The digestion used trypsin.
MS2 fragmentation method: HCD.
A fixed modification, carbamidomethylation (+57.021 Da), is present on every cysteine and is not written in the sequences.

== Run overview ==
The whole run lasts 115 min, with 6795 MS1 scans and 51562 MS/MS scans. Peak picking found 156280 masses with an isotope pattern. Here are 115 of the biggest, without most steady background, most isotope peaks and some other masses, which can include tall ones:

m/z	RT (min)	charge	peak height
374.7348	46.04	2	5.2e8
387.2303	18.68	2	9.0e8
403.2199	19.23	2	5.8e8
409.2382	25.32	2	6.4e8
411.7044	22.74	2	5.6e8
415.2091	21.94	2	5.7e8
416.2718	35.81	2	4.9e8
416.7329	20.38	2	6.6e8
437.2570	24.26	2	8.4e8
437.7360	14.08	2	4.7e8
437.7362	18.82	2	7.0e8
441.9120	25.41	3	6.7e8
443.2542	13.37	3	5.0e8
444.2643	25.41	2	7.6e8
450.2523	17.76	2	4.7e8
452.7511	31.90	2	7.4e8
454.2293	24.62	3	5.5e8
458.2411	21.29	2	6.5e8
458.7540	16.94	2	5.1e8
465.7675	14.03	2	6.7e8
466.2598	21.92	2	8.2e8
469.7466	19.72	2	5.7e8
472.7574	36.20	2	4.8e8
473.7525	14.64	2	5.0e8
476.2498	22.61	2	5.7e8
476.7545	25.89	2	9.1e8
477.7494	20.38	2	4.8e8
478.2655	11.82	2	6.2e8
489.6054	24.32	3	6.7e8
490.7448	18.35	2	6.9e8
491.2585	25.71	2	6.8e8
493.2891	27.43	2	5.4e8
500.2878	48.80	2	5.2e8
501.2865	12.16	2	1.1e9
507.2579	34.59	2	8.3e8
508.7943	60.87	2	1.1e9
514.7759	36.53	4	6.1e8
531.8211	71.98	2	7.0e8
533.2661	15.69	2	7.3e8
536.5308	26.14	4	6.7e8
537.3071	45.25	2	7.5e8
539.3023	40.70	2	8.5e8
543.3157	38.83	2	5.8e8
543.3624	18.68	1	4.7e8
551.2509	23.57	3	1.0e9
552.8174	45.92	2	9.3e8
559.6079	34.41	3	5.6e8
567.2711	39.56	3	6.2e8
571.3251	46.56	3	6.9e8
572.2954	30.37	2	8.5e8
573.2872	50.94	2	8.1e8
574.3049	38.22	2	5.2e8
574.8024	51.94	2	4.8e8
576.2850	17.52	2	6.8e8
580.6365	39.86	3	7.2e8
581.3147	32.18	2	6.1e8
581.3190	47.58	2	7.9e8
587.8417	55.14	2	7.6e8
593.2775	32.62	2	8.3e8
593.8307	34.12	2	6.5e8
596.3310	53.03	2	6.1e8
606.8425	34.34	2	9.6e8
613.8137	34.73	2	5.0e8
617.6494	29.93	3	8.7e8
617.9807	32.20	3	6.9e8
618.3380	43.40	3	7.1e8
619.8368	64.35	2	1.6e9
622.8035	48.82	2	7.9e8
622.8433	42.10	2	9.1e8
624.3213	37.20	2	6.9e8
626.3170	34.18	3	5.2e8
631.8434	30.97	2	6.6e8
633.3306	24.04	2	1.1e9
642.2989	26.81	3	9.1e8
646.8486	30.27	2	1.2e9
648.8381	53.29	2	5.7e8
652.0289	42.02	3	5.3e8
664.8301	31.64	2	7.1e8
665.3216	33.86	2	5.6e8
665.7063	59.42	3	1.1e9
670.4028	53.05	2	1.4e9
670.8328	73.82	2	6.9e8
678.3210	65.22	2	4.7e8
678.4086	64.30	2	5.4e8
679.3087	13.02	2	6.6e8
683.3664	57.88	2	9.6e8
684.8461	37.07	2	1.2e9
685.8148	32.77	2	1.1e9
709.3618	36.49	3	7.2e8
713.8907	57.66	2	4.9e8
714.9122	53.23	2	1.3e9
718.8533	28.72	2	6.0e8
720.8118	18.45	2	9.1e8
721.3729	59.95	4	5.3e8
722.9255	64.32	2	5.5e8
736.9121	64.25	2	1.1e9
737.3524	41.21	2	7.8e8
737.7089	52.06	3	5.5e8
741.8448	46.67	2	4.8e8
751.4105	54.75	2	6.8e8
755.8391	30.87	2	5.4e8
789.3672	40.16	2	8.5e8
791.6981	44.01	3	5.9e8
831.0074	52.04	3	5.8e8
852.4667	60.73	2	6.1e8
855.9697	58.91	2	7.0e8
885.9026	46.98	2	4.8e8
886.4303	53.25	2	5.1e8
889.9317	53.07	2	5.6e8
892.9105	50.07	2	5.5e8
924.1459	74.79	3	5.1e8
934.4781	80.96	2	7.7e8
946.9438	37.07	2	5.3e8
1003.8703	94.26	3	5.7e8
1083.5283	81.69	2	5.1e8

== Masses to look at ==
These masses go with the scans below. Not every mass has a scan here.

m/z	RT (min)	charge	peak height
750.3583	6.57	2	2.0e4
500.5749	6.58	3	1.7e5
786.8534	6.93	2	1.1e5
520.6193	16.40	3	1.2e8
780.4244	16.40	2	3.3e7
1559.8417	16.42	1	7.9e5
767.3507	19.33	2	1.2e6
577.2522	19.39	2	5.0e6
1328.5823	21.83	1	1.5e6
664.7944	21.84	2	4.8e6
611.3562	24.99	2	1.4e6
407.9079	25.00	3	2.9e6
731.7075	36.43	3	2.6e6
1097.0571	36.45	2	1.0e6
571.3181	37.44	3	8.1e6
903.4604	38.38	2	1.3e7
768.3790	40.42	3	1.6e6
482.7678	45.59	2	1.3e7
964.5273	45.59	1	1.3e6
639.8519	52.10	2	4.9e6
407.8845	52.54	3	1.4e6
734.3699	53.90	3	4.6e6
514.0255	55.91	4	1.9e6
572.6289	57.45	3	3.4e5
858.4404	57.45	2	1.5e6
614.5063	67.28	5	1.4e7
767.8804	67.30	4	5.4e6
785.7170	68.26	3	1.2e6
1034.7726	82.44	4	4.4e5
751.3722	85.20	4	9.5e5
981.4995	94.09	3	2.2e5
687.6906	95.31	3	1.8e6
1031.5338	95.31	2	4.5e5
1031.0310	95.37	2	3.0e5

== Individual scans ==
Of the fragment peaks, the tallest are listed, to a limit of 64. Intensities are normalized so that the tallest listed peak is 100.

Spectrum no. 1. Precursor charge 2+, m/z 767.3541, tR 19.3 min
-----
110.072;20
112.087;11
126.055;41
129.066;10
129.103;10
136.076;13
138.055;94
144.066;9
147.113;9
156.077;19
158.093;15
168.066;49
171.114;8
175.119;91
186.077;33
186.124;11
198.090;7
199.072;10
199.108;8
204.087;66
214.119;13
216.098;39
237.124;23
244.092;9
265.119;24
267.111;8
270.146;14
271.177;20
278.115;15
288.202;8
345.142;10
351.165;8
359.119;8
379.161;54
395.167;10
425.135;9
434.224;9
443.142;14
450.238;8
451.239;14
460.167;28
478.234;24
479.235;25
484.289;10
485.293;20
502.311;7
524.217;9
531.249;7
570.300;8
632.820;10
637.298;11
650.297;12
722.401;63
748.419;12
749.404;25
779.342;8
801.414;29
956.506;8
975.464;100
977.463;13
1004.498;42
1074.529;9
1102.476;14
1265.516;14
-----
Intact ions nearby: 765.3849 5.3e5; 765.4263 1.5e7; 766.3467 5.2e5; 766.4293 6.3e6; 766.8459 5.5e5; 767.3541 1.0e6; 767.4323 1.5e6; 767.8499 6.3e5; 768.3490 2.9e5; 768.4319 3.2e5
Call: TNEDVPVETDASEK (very high)
Annotation: 147.113 [y(1)], 434.224 [y(4)], 650.297 [y(6)], 779.342 [y(7)], 975.464 [y(9)], 1074.529 [y(10)], 216.098 [b(2)], 345.142 [b(3)], 460.167 [b(4)], 129.103 [y(1)-H2O], 479.235 [y(9)-H2O^2], 198.090 [b(2)-H2O], 199.072 [b(2)-NH3], 443.142 [b(4)-NH3], 359.119 [internal-NED]

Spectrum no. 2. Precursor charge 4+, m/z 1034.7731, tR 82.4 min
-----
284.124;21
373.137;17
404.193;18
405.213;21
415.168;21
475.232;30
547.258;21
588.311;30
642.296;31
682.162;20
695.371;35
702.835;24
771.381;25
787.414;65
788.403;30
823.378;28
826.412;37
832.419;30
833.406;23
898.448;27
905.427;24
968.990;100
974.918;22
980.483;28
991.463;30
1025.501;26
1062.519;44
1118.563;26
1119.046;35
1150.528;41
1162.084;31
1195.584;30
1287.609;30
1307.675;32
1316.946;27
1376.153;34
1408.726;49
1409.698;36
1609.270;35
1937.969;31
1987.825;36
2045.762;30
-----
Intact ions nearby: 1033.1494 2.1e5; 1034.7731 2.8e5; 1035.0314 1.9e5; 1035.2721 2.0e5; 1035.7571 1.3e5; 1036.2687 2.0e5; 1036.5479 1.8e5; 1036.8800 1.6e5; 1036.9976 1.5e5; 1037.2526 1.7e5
Call: FQQAIAQPGEMVGALAAQSLGEPATQMTLNTFHYAGVSAK as its M+2 isotope (high)
Annotation: 695.371 [y(7)], 832.419 [y(8)], 1307.675 [y(12)], 1408.726 [y(13)], 968.990 [y(18)^2], 1118.563 [y(21)^2], 1162.084 [y(22)^2], 404.193 [b(3)], 475.232 [b(4)], 588.311 [b(5)], 787.414 [b(7)], 1062.519 [y(10)-H2O], 284.124 [internal-PGE], 415.168 [internal-PGEM]

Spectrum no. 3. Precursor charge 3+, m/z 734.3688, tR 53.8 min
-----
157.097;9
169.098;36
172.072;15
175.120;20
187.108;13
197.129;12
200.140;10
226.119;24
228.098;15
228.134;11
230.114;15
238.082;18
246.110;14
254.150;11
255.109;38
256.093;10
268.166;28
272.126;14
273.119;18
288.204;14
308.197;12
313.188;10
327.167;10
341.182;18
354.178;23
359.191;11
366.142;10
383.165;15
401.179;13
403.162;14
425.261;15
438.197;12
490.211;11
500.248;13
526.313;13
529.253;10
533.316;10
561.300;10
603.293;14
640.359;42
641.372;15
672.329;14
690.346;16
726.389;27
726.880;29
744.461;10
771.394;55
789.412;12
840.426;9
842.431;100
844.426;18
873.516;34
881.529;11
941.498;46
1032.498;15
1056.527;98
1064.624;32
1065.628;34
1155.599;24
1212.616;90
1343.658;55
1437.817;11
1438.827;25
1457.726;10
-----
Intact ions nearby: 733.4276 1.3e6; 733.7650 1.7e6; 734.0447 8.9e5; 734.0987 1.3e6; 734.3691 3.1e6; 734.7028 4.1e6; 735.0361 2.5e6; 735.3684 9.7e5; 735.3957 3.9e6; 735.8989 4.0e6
Call: NGTQVSGTIMGVDVAMNTHLR (very high)
Annotation: 175.120 [y(1)], 288.204 [y(2)], 425.261 [y(3)], 526.313 [y(4)], 640.359 [y(5)], 771.394 [y(6)], 842.431 [y(7)], 941.498 [y(8)], 1056.527 [y(9)], 1155.599 [y(10)], 1212.616 [y(11)], 1343.658 [y(12)], 672.329 [y(12)^2], 172.072 [b(2)], 273.119 [b(3)], 401.179 [b(4)], 500.248 [b(5)], 255.109 [b(3)-H2O], 256.093 [b(3)-NH3], 383.165 [b(4)-H2O], 840.426 [b(9)-H2O], 157.097 [internal-GV], 169.098 [internal-VS-H2O], 187.108 [internal-VS], 200.140 [internal-QV-CO], 228.098 [internal-SGT-H2O], 228.134 [internal-QV], 230.114 [internal-TQ], 246.110 [internal-SGT], 272.126 [internal-GVD], 359.191 [internal-SGTI]

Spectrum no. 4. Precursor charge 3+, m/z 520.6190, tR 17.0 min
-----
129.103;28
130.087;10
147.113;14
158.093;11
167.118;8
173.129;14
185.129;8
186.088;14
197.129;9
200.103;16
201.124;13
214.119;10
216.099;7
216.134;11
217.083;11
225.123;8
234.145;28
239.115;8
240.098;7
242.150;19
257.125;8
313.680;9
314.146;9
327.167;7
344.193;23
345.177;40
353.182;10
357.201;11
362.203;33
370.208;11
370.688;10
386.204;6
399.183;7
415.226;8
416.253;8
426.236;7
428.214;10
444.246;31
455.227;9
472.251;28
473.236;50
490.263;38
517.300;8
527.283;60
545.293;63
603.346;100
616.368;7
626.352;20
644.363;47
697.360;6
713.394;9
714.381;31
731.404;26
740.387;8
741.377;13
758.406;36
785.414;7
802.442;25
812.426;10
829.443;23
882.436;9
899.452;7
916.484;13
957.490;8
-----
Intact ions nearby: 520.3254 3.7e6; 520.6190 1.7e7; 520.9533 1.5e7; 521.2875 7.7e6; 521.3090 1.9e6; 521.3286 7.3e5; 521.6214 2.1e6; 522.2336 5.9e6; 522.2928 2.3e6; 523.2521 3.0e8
Call: KSEVTVNAQLQQSK (very high)
Annotation: 147.113 [y(1)], 234.145 [y(2)], 362.203 [y(3)], 490.263 [y(4)], 603.346 [y(5)], 731.404 [y(6)], 802.442 [y(7)], 916.484 [y(8)], 216.134 [b(2)], 345.177 [b(3)], 444.246 [b(4)], 545.293 [b(5)], 644.363 [b(6)], 758.406 [b(7)], 829.443 [b(8)], 415.226 [b(8)^2], 129.103 [y(1)-H2O], 130.087 [y(1)-NH3], 344.193 [y(3)-H2O], 472.251 [y(4)-H2O], 473.236 [y(4)-NH3], 713.394 [y(6)-H2O], 714.381 [y(6)-NH3], 357.201 [y(6)-H2O^2], 785.414 [y(7)-NH3], 899.452 [y(8)-NH3], 327.167 [b(3)-H2O], 426.236 [b(4)-H2O], 527.283 [b(5)-H2O], 626.352 [b(6)-H2O], 313.680 [b(6)-H2O^2], 740.387 [b(7)-H2O], 741.377 [b(7)-NH3], 416.253 [a(4)], 517.300 [a(5)], 616.368 [a(6)], 158.093 [internal-NA-CO], 173.129 [internal-VT-CO], 186.088 [internal-NA], 200.103 [internal-AQ], 201.124 [internal-VT], 214.119 [internal-VN], 216.099 [internal-QS], 217.083 [internal-SE], 242.150 [internal-QL], 257.125 [internal-QQ], 314.146 [internal-NAQ], 370.208 [internal-QLQ], 386.204 [internal-TVNA]

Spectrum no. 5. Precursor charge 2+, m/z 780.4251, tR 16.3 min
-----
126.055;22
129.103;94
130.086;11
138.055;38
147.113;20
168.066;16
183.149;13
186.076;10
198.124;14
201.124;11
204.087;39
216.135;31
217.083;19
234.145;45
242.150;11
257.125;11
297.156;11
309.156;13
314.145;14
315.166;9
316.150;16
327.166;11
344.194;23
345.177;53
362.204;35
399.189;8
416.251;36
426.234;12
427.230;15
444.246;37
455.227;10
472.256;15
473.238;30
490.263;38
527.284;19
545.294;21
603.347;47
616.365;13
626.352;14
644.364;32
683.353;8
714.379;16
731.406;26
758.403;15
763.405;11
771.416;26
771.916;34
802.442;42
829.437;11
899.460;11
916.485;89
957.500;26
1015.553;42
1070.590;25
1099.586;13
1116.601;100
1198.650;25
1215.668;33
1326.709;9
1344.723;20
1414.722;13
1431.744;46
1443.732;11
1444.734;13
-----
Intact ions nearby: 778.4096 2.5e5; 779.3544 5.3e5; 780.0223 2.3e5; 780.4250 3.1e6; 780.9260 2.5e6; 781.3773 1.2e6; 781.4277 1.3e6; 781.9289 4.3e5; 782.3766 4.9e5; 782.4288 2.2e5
Same neutral mass as scan 4, at another charge. Shared peaks include scan 4's y(1), y(2), y(3), y(4), y(5), y(6), y(7) and y(8).
Call: KSEVTVNAQLQQSK (very high)
Annotation: 147.113 [y(1)], 234.145 [y(2)], 362.204 [y(3)], 490.263 [y(4)], 603.347 [y(5)], 731.406 [y(6)], 802.442 [y(7)], 916.485 [y(8)], 1015.553 [y(9)], 1116.601 [y(10)], 1215.668 [y(11)], 1344.723 [y(12)], 1431.744 [y(13)], 216.135 [b(2)], 345.177 [b(3)], 444.246 [b(4)], 545.294 [b(5)], 644.364 [b(6)], 758.403 [b(7)], 829.437 [b(8)], 957.500 [b(9)], 1070.590 [b(10)], 1198.650 [b(11)], 1326.709 [b(12)], 129.103 [y(1)-H2O], 130.086 [y(1)-NH3], 344.194 [y(3)-H2O], 472.256 [y(4)-H2O], 473.238 [y(4)-NH3], 714.379 [y(6)-NH3], 899.460 [y(8)-NH3], 1099.586 [y(10)-NH3], 1414.722 [y(13)-NH3], 198.124 [b(2)-H2O], 327.166 [b(3)-H2O], 426.234 [b(4)-H2O], 527.284 [b(5)-H2O], 626.352 [b(6)-H2O], 416.251 [a(4)], 616.365 [a(6)], 771.416 [prec-H2O^2], 771.916 [prec-NH3^2], 201.124 [internal-VT], 217.083 [internal-SE], 242.150 [internal-QL], 257.125 [internal-QQ], 297.156 [internal-TVN-H2O], 314.145 [internal-NAQ], 315.166 [internal-TVN], 316.150 [internal-SEV], 427.230 [internal-NAQL]

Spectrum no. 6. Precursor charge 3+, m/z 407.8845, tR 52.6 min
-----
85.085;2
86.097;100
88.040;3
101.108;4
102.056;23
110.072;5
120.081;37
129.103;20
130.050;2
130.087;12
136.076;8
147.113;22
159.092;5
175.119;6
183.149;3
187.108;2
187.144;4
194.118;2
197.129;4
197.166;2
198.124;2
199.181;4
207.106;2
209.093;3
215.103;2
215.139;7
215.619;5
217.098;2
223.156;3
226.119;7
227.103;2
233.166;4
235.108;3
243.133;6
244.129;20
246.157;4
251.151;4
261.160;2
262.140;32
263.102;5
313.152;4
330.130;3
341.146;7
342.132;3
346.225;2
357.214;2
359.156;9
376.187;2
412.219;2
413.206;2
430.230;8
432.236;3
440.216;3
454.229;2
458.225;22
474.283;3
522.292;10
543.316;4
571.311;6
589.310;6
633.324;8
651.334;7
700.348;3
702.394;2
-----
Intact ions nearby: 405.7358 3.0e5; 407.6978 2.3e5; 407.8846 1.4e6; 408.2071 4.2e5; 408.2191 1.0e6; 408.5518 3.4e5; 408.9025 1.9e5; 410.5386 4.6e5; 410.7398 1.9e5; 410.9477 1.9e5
Call: KDDVLELFDK (very high)
Annotation: 147.113 [y(1)], 262.140 [y(2)], 522.292 [y(4)], 651.334 [y(5)], 244.129 [b(2)], 359.156 [b(3)], 458.225 [b(4)], 571.311 [b(5)], 700.348 [b(6)], 129.103 [y(1)-H2O], 130.087 [y(1)-NH3], 633.324 [y(5)-H2O], 226.119 [b(2)-H2O], 227.103 [b(2)-NH3], 341.146 [b(3)-H2O], 342.132 [b(3)-NH3], 440.216 [b(4)-H2O], 101.108 [a(1)], 430.230 [a(4)], 543.316 [a(5)], 187.108 [internal-DV-CO], 215.103 [internal-DV], 215.139 [internal-LE-CO], 233.166 [internal-LF-CO], 235.108 [internal-FD-CO], 243.133 [internal-LE], 261.160 [internal-LF], 263.102 [internal-FD], 330.130 [internal-DDV], 376.187 [internal-LFD], 86.097 [immonium L/I], 88.040 [immonium D], 102.056 [immonium E], 120.081 [immonium F]

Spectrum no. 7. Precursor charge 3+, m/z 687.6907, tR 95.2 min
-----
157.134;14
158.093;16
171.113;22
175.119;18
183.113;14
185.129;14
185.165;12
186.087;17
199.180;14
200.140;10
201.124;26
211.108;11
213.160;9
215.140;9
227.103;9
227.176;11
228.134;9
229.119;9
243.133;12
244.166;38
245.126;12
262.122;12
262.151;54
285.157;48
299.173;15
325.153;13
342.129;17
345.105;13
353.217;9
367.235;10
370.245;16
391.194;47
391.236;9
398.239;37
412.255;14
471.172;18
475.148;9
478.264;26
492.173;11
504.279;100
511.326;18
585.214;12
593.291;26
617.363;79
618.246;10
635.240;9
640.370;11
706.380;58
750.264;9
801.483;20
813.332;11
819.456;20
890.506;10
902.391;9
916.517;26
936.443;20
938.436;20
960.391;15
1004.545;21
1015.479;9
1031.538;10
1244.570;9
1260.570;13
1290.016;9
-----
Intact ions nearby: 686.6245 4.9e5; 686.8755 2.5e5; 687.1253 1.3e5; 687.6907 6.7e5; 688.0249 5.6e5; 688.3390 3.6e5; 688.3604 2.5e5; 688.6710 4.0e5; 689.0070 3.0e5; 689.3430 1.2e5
Call: VANLIEEFNDDIAILESR (very high)
Annotation: 175.119 [y(1)], 262.151 [y(2)], 391.194 [y(3)], 504.279 [y(4)], 617.363 [y(5)], 801.483 [y(7)], 916.517 [y(8)], 1031.538 [y(9)], 171.113 [b(2)], 285.157 [b(3)], 398.239 [b(4)], 511.326 [b(5)], 640.370 [b(6)], 1260.570 [b(11)], 158.093 [y(1)-NH3], 245.126 [y(2)-NH3], 370.245 [a(4)], 157.134 [internal-IA-CO], 185.129 [internal-IA], 186.087 [internal-AN], 199.180 [internal-LI-CO], 200.140 [internal-NL-CO], 215.140 [internal-IE-CO], 227.176 [internal-LI], 228.134 [internal-NL], 243.133 [internal-IE], 299.173 [internal-ANL], 345.105 [internal-NDD], 412.255 [internal-ANLI], 492.173 [internal-FNDD]
Apparently also in the isolation window: EVNPEDEFVNAIIDSFPK, charge 3, m/z 688.34; its peaks: 229.119 [b(2)], 244.166 [y(2)], 391.236 [y(3)], 478.264 [y(4)], 593.291 [y(5)], 706.380 [y(6)], 813.332 [b(7)], 960.391 [b(8)], 1004.545 [y(9)]

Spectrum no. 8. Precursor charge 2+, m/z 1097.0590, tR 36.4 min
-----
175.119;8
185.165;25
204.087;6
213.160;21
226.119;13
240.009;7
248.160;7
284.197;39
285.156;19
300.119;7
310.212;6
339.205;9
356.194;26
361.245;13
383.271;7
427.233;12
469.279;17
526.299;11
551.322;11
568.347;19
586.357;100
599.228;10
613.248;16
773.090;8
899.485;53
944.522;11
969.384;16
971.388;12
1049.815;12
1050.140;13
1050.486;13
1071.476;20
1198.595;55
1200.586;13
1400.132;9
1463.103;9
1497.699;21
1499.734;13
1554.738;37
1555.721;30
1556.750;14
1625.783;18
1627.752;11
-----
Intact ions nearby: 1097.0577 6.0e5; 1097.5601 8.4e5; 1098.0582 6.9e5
Call: VIAVNAAGPSDPSDPTDPQITK (very high)
Annotation: 248.160 [y(2)], 361.245 [y(3)], 586.357 [y(5)], 899.485 [y(8)], 1198.595 [y(11)], 1497.699 [y(14)], 1554.738 [y(15)], 1625.783 [y(16)], 213.160 [b(2)], 284.197 [b(3)], 383.271 [b(4)], 568.347 [b(6)], 551.322 [b(6)-NH3], 185.165 [a(2)], 226.119 [internal-PQ], 285.156 [internal-AVN], 300.119 [internal-PSD], 339.205 [internal-PQI], 356.194 [internal-AVNA], 599.228 [internal-PSDPSD], 613.248 [internal-PSDPTD]

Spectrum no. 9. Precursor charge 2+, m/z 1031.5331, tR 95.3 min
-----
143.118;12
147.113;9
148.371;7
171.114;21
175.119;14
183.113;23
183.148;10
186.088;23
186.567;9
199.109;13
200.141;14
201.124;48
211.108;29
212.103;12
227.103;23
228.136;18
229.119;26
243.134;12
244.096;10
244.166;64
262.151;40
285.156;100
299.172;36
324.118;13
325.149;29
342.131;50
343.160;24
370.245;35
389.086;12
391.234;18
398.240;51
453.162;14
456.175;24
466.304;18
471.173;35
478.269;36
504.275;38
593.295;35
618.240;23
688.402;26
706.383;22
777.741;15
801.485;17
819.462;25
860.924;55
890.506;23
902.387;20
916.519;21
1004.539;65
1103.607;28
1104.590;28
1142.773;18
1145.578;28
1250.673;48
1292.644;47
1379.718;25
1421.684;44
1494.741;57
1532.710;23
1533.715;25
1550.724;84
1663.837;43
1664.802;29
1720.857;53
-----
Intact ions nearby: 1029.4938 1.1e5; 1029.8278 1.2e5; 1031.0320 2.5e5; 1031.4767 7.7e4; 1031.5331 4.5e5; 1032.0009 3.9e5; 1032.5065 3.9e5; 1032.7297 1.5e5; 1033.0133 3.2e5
Call: VANLIEEFNDDIAILESR as its M+1 isotope (very high)
Annotation: 175.119 [y(1)], 262.151 [y(2)], 504.275 [y(4)], 688.402 [y(6)], 801.485 [y(7)], 916.519 [y(8)], 1145.578 [y(10)], 1292.644 [y(11)], 1421.684 [y(12)], 1550.724 [y(13)], 1663.837 [y(14)], 171.114 [b(2)], 285.156 [b(3)], 398.240 [b(4)], 1532.710 [y(13)-H2O], 1533.715 [y(13)-NH3], 143.118 [a(2)], 370.245 [a(4)], 299.172 [internal-ANL]

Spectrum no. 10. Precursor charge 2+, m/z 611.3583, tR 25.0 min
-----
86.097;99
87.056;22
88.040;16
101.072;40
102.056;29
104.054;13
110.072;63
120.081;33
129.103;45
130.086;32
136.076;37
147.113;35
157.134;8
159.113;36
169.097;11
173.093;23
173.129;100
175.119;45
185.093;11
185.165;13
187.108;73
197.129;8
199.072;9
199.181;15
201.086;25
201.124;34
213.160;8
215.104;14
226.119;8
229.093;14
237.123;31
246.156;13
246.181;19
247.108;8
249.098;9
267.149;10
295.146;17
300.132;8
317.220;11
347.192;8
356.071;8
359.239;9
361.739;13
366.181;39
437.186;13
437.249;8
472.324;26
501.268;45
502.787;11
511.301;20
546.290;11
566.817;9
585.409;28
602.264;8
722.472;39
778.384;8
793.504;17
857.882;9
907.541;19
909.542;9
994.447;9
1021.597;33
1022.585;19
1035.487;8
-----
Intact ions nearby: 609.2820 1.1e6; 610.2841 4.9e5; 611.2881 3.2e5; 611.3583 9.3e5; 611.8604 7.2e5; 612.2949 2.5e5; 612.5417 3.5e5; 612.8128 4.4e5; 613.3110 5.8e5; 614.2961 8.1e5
Call: TVNNAHLLLAR (very high)
Annotation: 175.119 [y(1)], 246.156 [y(2)], 359.239 [y(3)], 472.324 [y(4)], 585.409 [y(5)], 722.472 [y(6)], 361.739 [y(6)^2], 793.504 [y(7)], 907.541 [y(8)], 1021.597 [y(9)], 511.301 [y(9)^2], 201.124 [b(2)], 502.787 [y(9)-NH3^2], 173.129 [a(2)], 300.132 [internal-NNA], 86.097 [immonium L/I], 87.056 [immonium N], 110.072 [immonium H]

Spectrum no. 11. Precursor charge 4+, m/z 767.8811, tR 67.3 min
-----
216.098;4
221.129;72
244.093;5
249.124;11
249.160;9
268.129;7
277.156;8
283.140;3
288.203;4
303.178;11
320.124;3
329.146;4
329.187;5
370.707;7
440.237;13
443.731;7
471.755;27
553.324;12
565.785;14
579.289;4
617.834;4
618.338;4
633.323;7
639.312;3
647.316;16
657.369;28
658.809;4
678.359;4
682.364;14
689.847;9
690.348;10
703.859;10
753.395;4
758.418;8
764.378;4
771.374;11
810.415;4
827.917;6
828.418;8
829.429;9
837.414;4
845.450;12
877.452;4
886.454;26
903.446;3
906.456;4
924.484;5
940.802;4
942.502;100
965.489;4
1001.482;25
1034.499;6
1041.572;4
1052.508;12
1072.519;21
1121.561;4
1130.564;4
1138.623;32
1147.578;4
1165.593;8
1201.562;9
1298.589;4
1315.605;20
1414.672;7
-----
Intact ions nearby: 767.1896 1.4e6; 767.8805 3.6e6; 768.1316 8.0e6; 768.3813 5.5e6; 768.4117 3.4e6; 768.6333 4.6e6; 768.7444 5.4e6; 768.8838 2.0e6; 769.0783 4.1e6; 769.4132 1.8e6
Call: TFGDGVIHVSHIDYLVNEADGFELHQR (very high)
Annotation: 303.178 [y(2)], 440.237 [y(3)], 553.324 [y(4)], 682.364 [y(5)], 829.429 [y(6)], 886.454 [y(7)], 443.731 [y(7)^2], 1001.482 [y(8)], 1072.519 [y(9)], 1201.562 [y(10)], 1315.605 [y(11)], 1414.672 [y(12)], 764.378 [y(13)^2], 940.802 [y(25)^3], 249.124 [b(2)], 690.348 [b(7)], 689.847 [b(13)^2], 771.374 [b(14)^2], 827.917 [b(15)^2], 877.452 [b(16)^2], 1298.589 [y(11)-NH3], 221.129 [a(2)], 216.098 [internal-NE-CO], 244.093 [internal-NE], 249.160 [internal-YL-CO], 277.156 [internal-YL], 320.124 [internal-FGD], 329.146 [internal-GDGV], 828.418 [b(15)^2 iso1]

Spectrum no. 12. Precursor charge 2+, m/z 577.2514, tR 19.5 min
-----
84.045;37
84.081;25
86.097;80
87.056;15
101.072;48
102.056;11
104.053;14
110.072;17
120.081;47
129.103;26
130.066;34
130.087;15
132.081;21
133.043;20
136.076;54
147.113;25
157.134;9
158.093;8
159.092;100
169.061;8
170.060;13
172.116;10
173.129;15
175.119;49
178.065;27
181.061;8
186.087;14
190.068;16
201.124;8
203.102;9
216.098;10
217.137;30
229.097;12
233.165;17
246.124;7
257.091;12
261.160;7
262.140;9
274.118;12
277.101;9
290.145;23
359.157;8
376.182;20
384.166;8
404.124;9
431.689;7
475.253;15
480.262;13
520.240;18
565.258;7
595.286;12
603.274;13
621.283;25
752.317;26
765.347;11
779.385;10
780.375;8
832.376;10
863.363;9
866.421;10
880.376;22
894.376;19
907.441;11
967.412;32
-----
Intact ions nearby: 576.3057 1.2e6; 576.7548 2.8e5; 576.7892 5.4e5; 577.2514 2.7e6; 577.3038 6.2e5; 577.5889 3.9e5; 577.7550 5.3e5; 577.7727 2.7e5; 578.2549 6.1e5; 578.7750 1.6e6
Call: WSQMTTEDR (very high)
Annotation: 175.119 [y(1)], 290.145 [y(2)], 520.240 [y(4)], 621.283 [y(5)], 752.317 [y(6)], 880.376 [y(7)], 967.412 [y(8)], 274.118 [b(2)], 158.093 [y(1)-NH3], 603.274 [y(5)-H2O], 863.363 [y(7)-NH3], 431.689 [y(7)-H2O^2], 384.166 [b(3)-H2O], 246.124 [a(2)], 84.045 [immonium E-H2O], 101.072 [immonium Q], 102.056 [immonium E], 104.053 [immonium M], 159.092 [immonium W]

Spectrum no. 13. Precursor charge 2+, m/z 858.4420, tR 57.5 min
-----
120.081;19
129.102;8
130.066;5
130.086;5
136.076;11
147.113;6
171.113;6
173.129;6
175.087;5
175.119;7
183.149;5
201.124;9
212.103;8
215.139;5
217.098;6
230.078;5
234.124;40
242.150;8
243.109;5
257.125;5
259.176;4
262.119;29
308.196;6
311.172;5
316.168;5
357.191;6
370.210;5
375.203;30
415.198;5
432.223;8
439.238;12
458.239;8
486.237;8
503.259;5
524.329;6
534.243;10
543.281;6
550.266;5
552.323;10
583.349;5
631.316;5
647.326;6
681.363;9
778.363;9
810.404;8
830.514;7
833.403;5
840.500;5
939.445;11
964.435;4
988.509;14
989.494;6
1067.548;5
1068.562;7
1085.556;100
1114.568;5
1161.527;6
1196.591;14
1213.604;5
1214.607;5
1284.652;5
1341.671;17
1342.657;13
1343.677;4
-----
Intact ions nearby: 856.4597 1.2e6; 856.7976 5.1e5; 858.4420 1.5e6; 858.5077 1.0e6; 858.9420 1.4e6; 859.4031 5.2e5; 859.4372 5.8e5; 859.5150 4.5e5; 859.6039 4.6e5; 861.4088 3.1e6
Call: NFLGAQPPIMIEEEK (very high)
Annotation: 147.113 [y(1)], 534.243 [y(4)], 647.326 [y(5)], 778.363 [y(6)], 988.509 [y(8)], 1085.556 [y(9)], 543.281 [y(9)^2], 1213.604 [y(10)], 1284.652 [y(11)], 1341.671 [y(12)], 262.119 [b(2)], 375.203 [b(3)], 432.223 [b(4)], 503.259 [b(5)], 631.316 [b(6)], 129.102 [y(1)-H2O], 130.086 [y(1)-NH3], 1067.548 [y(9)-H2O], 1196.591 [y(10)-NH3], 357.191 [b(3)-H2O], 415.198 [b(4)-NH3], 486.237 [b(5)-NH3], 234.124 [a(2)], 171.113 [internal-LG], 242.150 [internal-LGA], 257.125 [internal-GAQ], 308.196 [internal-PPI], 370.210 [internal-LGAQ], 439.238 [internal-PPIM], 552.323 [internal-PPIMI], 681.363 [internal-PPIMIE], 120.081 [immonium F], 1214.607 [y(10) iso1]

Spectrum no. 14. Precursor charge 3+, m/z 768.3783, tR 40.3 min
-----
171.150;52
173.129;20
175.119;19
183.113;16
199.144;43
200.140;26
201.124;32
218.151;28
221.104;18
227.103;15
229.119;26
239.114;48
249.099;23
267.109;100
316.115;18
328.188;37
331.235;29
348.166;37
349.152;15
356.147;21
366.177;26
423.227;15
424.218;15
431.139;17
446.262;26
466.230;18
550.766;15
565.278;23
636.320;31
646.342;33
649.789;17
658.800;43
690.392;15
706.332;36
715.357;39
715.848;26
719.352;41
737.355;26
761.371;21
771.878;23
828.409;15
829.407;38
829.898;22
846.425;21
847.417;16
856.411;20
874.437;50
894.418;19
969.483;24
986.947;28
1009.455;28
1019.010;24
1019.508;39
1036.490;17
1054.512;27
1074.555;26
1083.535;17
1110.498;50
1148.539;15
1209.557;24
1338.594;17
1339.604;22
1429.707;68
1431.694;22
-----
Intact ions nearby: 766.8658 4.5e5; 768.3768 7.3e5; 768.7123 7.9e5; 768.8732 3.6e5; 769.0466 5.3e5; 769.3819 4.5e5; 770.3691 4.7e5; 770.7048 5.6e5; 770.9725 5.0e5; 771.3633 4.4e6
Call: HEVAQATHPEESIIDAEDLAK (very high)
Annotation: 218.151 [y(2)], 331.235 [y(3)], 446.262 [y(4)], 646.342 [y(6)], 761.371 [y(7)], 874.437 [y(8)], 1074.555 [y(10)], 1429.707 [y(13)], 715.357 [y(13)^2], 969.483 [y(18)^2], 1019.010 [y(19)^2], 1083.535 [y(20)^2], 267.109 [b(2)], 366.177 [b(3)], 565.278 [b(5)], 636.320 [b(6)], 737.355 [b(7)], 550.766 [b(10)^2], 658.800 [b(12)^2], 771.878 [b(14)^2], 829.407 [b(15)^2], 986.947 [b(18)^2], 200.140 [y(2)-H2O], 201.124 [y(2)-NH3], 249.099 [b(2)-H2O], 348.166 [b(3)-H2O], 719.352 [b(7)-H2O], 856.411 [b(8)-H2O], 649.789 [b(12)-H2O^2], 706.332 [b(13)-H2O^2], 239.114 [a(2)], 227.103 [internal-PE], 229.119 [internal-EV], 316.115 [internal-DAE], 356.147 [internal-PEE], 431.139 [internal-DAED], 1019.508 [y(19)^2 iso1]

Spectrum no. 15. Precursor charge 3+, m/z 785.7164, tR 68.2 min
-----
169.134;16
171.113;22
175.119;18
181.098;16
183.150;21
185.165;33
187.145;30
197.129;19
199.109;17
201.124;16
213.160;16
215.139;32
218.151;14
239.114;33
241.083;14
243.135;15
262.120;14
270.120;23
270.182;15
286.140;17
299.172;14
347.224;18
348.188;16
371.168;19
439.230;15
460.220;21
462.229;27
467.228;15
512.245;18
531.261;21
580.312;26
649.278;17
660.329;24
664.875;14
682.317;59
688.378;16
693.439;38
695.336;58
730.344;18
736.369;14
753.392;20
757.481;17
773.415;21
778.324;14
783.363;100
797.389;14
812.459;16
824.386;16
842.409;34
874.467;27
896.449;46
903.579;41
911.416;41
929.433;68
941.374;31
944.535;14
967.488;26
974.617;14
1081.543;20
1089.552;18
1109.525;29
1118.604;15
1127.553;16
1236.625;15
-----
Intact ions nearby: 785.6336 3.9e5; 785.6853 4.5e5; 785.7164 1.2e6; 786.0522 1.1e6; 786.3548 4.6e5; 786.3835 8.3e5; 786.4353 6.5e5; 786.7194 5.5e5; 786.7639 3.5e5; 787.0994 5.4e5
Call: HTDILDFSPTFNAITGYNGSGK (very high)
Annotation: 348.188 [y(4)], 462.229 [y(5)], 682.317 [y(7)], 783.363 [y(8)], 896.449 [y(9)], 967.488 [y(10)], 1081.543 [y(11)], 1109.525 [y(21)^2], 239.114 [b(2)], 467.228 [b(4)], 580.312 [b(5)], 695.336 [b(6)], 842.409 [b(7)], 929.433 [b(8)], 1127.553 [b(10)], 730.344 [b(13)^2], 824.386 [b(7)-H2O], 911.416 [b(8)-H2O], 439.230 [a(4)], 171.113 [internal-PT-CO], 181.098 [internal-PT-H2O], 187.145 [internal-IT-CO], 197.129 [internal-IT-H2O], 199.109 [internal-PT], 215.139 [internal-IT], 262.120 [internal-FN], 286.140 [internal-SPT], 299.172 [internal-NAI], 460.220 [internal-PTFN], 531.261 [internal-PTFNA]

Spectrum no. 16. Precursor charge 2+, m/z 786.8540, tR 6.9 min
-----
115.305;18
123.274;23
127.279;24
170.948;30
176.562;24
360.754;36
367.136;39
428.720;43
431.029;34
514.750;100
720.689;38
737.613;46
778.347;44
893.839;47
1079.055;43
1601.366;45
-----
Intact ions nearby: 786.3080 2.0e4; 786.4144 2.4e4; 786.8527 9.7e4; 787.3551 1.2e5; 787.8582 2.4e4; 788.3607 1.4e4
Call: no peptide assigned

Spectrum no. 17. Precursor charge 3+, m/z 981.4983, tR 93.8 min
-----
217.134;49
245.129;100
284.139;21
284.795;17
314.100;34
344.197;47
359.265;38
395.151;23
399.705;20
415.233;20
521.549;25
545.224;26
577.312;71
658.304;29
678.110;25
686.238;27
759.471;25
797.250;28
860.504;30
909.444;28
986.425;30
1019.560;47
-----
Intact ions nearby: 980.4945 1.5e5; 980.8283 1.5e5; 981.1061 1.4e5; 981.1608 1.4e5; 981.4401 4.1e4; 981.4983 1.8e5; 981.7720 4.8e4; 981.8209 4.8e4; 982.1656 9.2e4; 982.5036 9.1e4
Call: no peptide assigned

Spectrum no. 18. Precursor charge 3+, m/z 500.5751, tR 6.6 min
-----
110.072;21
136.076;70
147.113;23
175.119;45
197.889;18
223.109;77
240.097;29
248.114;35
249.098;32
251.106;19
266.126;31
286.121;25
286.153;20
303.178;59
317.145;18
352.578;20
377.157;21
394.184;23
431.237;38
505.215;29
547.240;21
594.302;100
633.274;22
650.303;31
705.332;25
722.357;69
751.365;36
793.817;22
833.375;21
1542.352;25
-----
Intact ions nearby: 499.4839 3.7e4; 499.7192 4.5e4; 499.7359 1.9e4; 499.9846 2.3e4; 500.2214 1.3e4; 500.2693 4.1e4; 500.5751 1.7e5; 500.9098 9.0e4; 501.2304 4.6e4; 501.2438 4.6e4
Call: QHQQQQQYQQR (very high)
Annotation: 175.119 [y(1)], 303.178 [y(2)], 431.237 [y(3)], 594.302 [y(4)], 722.357 [y(5)], 266.126 [b(2)], 394.184 [b(3)], 650.303 [b(5)], 286.153 [y(2)-NH3], 705.332 [y(5)-NH3], 248.114 [b(2)-H2O], 249.098 [b(2)-NH3], 377.157 [b(3)-NH3], 505.215 [b(4)-NH3], 633.274 [b(5)-NH3], 317.145 [b(5)-NH3^2], 110.072 [immonium H], 136.076 [immonium Y]

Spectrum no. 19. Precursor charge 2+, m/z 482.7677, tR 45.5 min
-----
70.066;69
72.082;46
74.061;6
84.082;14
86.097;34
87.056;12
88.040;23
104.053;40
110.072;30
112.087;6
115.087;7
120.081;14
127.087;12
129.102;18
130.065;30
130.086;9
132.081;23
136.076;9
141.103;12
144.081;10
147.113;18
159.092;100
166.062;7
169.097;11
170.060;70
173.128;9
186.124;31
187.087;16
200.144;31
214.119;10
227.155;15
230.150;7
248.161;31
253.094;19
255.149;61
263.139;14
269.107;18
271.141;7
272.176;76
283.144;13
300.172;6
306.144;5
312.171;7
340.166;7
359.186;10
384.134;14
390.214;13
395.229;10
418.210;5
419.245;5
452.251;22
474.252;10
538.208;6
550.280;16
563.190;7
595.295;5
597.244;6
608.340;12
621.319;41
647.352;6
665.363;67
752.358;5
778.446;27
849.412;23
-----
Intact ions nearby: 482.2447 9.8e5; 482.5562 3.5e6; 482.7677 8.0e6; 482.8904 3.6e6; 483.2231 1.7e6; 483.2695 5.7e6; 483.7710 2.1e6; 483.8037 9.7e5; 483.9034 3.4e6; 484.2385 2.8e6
Call: WLGGVGFTK (very high)
Annotation: 147.113 [y(1)], 248.161 [y(2)], 395.229 [y(3)], 452.251 [y(4)], 608.340 [y(6)], 665.363 [y(7)], 778.446 [y(8)], 300.172 [b(2)], 129.102 [y(1)-H2O], 130.086 [y(1)-NH3], 230.150 [y(2)-H2O], 647.352 [y(7)-H2O], 272.176 [a(2)], 474.252 [prec-NH3^2], 214.119 [internal-GGV], 271.141 [internal-GGVG], 306.144 [internal-GFT], 72.082 [immonium V], 74.061 [immonium T], 84.082 [immonium K-NH3], 86.097 [immonium L/I], 120.081 [immonium F], 159.092 [immonium W]

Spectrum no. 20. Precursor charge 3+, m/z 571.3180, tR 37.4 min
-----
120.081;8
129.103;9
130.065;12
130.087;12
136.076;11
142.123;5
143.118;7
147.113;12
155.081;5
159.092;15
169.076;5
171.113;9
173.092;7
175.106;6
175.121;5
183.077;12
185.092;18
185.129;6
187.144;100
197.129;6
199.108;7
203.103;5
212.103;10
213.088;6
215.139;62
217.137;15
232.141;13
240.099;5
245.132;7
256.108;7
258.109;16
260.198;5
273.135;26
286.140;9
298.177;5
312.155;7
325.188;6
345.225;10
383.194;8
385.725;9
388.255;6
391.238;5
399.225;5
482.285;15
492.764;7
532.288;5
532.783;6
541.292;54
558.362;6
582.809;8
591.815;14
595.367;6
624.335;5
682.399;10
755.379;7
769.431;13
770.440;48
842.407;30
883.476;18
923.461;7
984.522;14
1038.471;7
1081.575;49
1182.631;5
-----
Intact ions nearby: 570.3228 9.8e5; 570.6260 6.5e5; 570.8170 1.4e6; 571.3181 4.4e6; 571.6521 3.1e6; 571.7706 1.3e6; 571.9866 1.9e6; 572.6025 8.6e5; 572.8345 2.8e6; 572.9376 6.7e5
Call: TLITTTPTNSSLHIGR (very high)
Annotation: 175.121 [y(1)], 232.141 [y(2)], 345.225 [y(3)], 482.285 [y(4)], 595.367 [y(5)], 682.399 [y(6)], 769.431 [y(7)], 883.476 [y(8)], 984.522 [y(9)], 492.764 [y(9)^2], 1081.575 [y(10)], 541.292 [y(10)^2], 1182.631 [y(11)], 591.815 [y(11)^2], 215.139 [b(2)], 532.288 [y(10)-H2O^2], 532.783 [y(10)-NH3^2], 582.809 [y(11)-H2O^2], 197.129 [b(2)-H2O], 187.144 [a(2)], 143.118 [internal-IG-CO], 171.113 [internal-IG], 175.106 [internal-TT-CO], 185.092 [internal-TT-H2O], 199.108 [internal-TP], 203.103 [internal-TT]

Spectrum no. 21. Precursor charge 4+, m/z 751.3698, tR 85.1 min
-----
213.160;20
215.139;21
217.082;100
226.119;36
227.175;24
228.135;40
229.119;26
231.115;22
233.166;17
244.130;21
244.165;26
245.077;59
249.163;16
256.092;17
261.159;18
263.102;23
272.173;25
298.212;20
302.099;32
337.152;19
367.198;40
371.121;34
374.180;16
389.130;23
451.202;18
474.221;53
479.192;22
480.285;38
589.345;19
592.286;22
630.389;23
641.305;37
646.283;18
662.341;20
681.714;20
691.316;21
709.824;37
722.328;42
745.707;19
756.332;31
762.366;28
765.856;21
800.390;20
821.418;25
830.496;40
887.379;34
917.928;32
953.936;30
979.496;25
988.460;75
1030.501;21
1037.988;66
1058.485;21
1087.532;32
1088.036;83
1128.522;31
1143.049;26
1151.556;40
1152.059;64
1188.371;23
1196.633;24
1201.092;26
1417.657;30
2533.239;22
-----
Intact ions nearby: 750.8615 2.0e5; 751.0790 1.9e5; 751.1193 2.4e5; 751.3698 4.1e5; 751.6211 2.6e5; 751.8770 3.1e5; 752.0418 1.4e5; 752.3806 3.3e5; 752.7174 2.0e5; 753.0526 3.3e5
Call: unassigned

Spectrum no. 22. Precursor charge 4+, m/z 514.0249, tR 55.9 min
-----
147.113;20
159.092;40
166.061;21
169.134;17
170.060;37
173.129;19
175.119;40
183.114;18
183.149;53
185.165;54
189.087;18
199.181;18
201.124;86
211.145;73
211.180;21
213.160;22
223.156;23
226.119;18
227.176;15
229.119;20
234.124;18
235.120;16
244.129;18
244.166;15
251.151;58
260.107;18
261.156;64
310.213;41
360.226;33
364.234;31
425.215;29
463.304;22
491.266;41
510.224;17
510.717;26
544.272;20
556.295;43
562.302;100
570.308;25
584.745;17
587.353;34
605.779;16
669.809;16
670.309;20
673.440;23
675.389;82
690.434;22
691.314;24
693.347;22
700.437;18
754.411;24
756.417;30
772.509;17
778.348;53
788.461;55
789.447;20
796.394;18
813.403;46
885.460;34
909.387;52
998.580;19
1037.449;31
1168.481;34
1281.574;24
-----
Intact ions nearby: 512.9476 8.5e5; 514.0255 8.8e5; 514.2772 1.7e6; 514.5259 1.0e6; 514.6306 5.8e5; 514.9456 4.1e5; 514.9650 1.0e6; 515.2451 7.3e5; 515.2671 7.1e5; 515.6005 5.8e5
Call: VLLHPLVIMQMSEHYSR (very high)
Annotation: 175.119 [y(1)], 425.215 [y(3)], 691.314 [y(5)], 778.348 [y(6)], 909.387 [y(7)], 1037.449 [y(8)], 1168.481 [y(9)], 584.745 [y(9)^2], 1281.574 [y(10)], 213.160 [b(2)], 463.304 [b(4)], 673.440 [b(6)], 772.509 [b(7)], 510.224 [y(8)-H2O^2], 510.717 [y(8)-NH3^2], 185.165 [a(2)], 310.213 [internal-PLV], 364.234 [internal-LLH]

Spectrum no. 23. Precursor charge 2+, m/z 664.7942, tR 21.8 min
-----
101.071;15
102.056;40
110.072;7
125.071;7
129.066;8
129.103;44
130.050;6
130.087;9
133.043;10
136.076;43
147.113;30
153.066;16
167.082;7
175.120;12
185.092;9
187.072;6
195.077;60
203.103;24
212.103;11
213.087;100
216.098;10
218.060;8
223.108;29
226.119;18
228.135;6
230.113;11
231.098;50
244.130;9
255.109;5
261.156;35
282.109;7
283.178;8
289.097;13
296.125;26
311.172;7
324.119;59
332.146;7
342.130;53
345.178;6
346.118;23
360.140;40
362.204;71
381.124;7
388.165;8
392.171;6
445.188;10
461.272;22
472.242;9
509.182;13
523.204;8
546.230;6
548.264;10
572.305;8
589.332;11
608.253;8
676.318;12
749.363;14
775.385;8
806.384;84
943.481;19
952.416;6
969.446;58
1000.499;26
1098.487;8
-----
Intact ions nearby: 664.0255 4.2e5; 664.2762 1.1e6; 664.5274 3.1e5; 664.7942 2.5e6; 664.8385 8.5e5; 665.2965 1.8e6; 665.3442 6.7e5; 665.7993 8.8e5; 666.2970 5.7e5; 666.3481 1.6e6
Call: [Acetyl]-STEYGCQVTNK (very high)
Annotation: 147.113 [y(1)], 261.156 [y(2)], 362.204 [y(3)], 461.272 [y(4)], 589.332 [y(5)], 749.363 [y(6)], 806.384 [y(7)], 969.446 [y(8)], 1098.487 [y(9)], 130.050 [b(1)], 231.098 [b(2)], 360.140 [b(3)], 523.204 [b(4)], 129.103 [y(1)-H2O], 130.087 [y(1)-NH3], 244.130 [y(2)-NH3], 345.178 [y(3)-NH3], 572.305 [y(5)-NH3], 952.416 [y(8)-NH3], 213.087 [b(2)-H2O], 342.130 [b(3)-H2O], 102.056 [a(1)], 203.103 [a(2)], 332.146 [a(3)], 216.098 [internal-TN], 218.060 [internal-GC], 228.135 [internal-QV], 289.097 [internal-CQ], 346.118 [internal-GCQ], 381.124 [internal-YGC], 388.165 [internal-CQV], 445.188 [internal-GCQV], 509.182 [internal-YGCQ], 101.071 [immonium Q], 133.043 [immonium C(cam)], 136.076 [immonium Y]

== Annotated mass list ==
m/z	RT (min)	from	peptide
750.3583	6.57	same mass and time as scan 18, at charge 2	QHQQQQQYQQR
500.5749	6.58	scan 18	QHQQQQQYQQR
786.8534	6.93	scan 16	unknown
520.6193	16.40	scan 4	KSEVTVNAQLQQSK
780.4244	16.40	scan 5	KSEVTVNAQLQQSK
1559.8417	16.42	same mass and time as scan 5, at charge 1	KSEVTVNAQLQQSK
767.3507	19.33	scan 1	TNEDVPVETDASEK
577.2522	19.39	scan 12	WSQMTTEDR
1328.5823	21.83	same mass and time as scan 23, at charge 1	[Acetyl]-STEYGCQVTNK
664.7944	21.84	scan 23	[Acetyl]-STEYGCQVTNK
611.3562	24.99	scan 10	TVNNAHLLLAR
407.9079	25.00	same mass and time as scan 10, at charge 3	TVNNAHLLLAR
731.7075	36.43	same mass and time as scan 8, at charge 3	VIAVNAAGPSDPSDPTDPQITK
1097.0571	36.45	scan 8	VIAVNAAGPSDPSDPTDPQITK
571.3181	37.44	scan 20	TLITTTPTNSSLHIGR
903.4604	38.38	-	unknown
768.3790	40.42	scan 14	HEVAQATHPEESIIDAEDLAK
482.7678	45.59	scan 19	WLGGVGFTK
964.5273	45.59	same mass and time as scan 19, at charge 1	WLGGVGFTK
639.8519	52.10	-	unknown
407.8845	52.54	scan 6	KDDVLELFDK
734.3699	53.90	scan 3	NGTQVSGTIMGVDVAMNTHLR
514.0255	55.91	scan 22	VLLHPLVIMQMSEHYSR
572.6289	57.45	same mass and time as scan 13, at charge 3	NFLGAQPPIMIEEEK
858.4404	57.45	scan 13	NFLGAQPPIMIEEEK
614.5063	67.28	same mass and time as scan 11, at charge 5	TFGDGVIHVSHIDYLVNEADGFELHQR
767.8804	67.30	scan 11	TFGDGVIHVSHIDYLVNEADGFELHQR
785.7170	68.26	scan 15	HTDILDFSPTFNAITGYNGSGK
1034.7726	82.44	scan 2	FQQAIAQPGEMVGALAAQSLGEPATQMTLNTFHYAGVSAK as its M+2 isotope
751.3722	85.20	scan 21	unknown
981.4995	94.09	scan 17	unknown
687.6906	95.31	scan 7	VANLIEEFNDDIAILESR
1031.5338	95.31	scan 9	VANLIEEFNDDIAILESR as its M+1 isotope
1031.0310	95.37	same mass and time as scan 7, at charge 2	VANLIEEFNDDIAILESR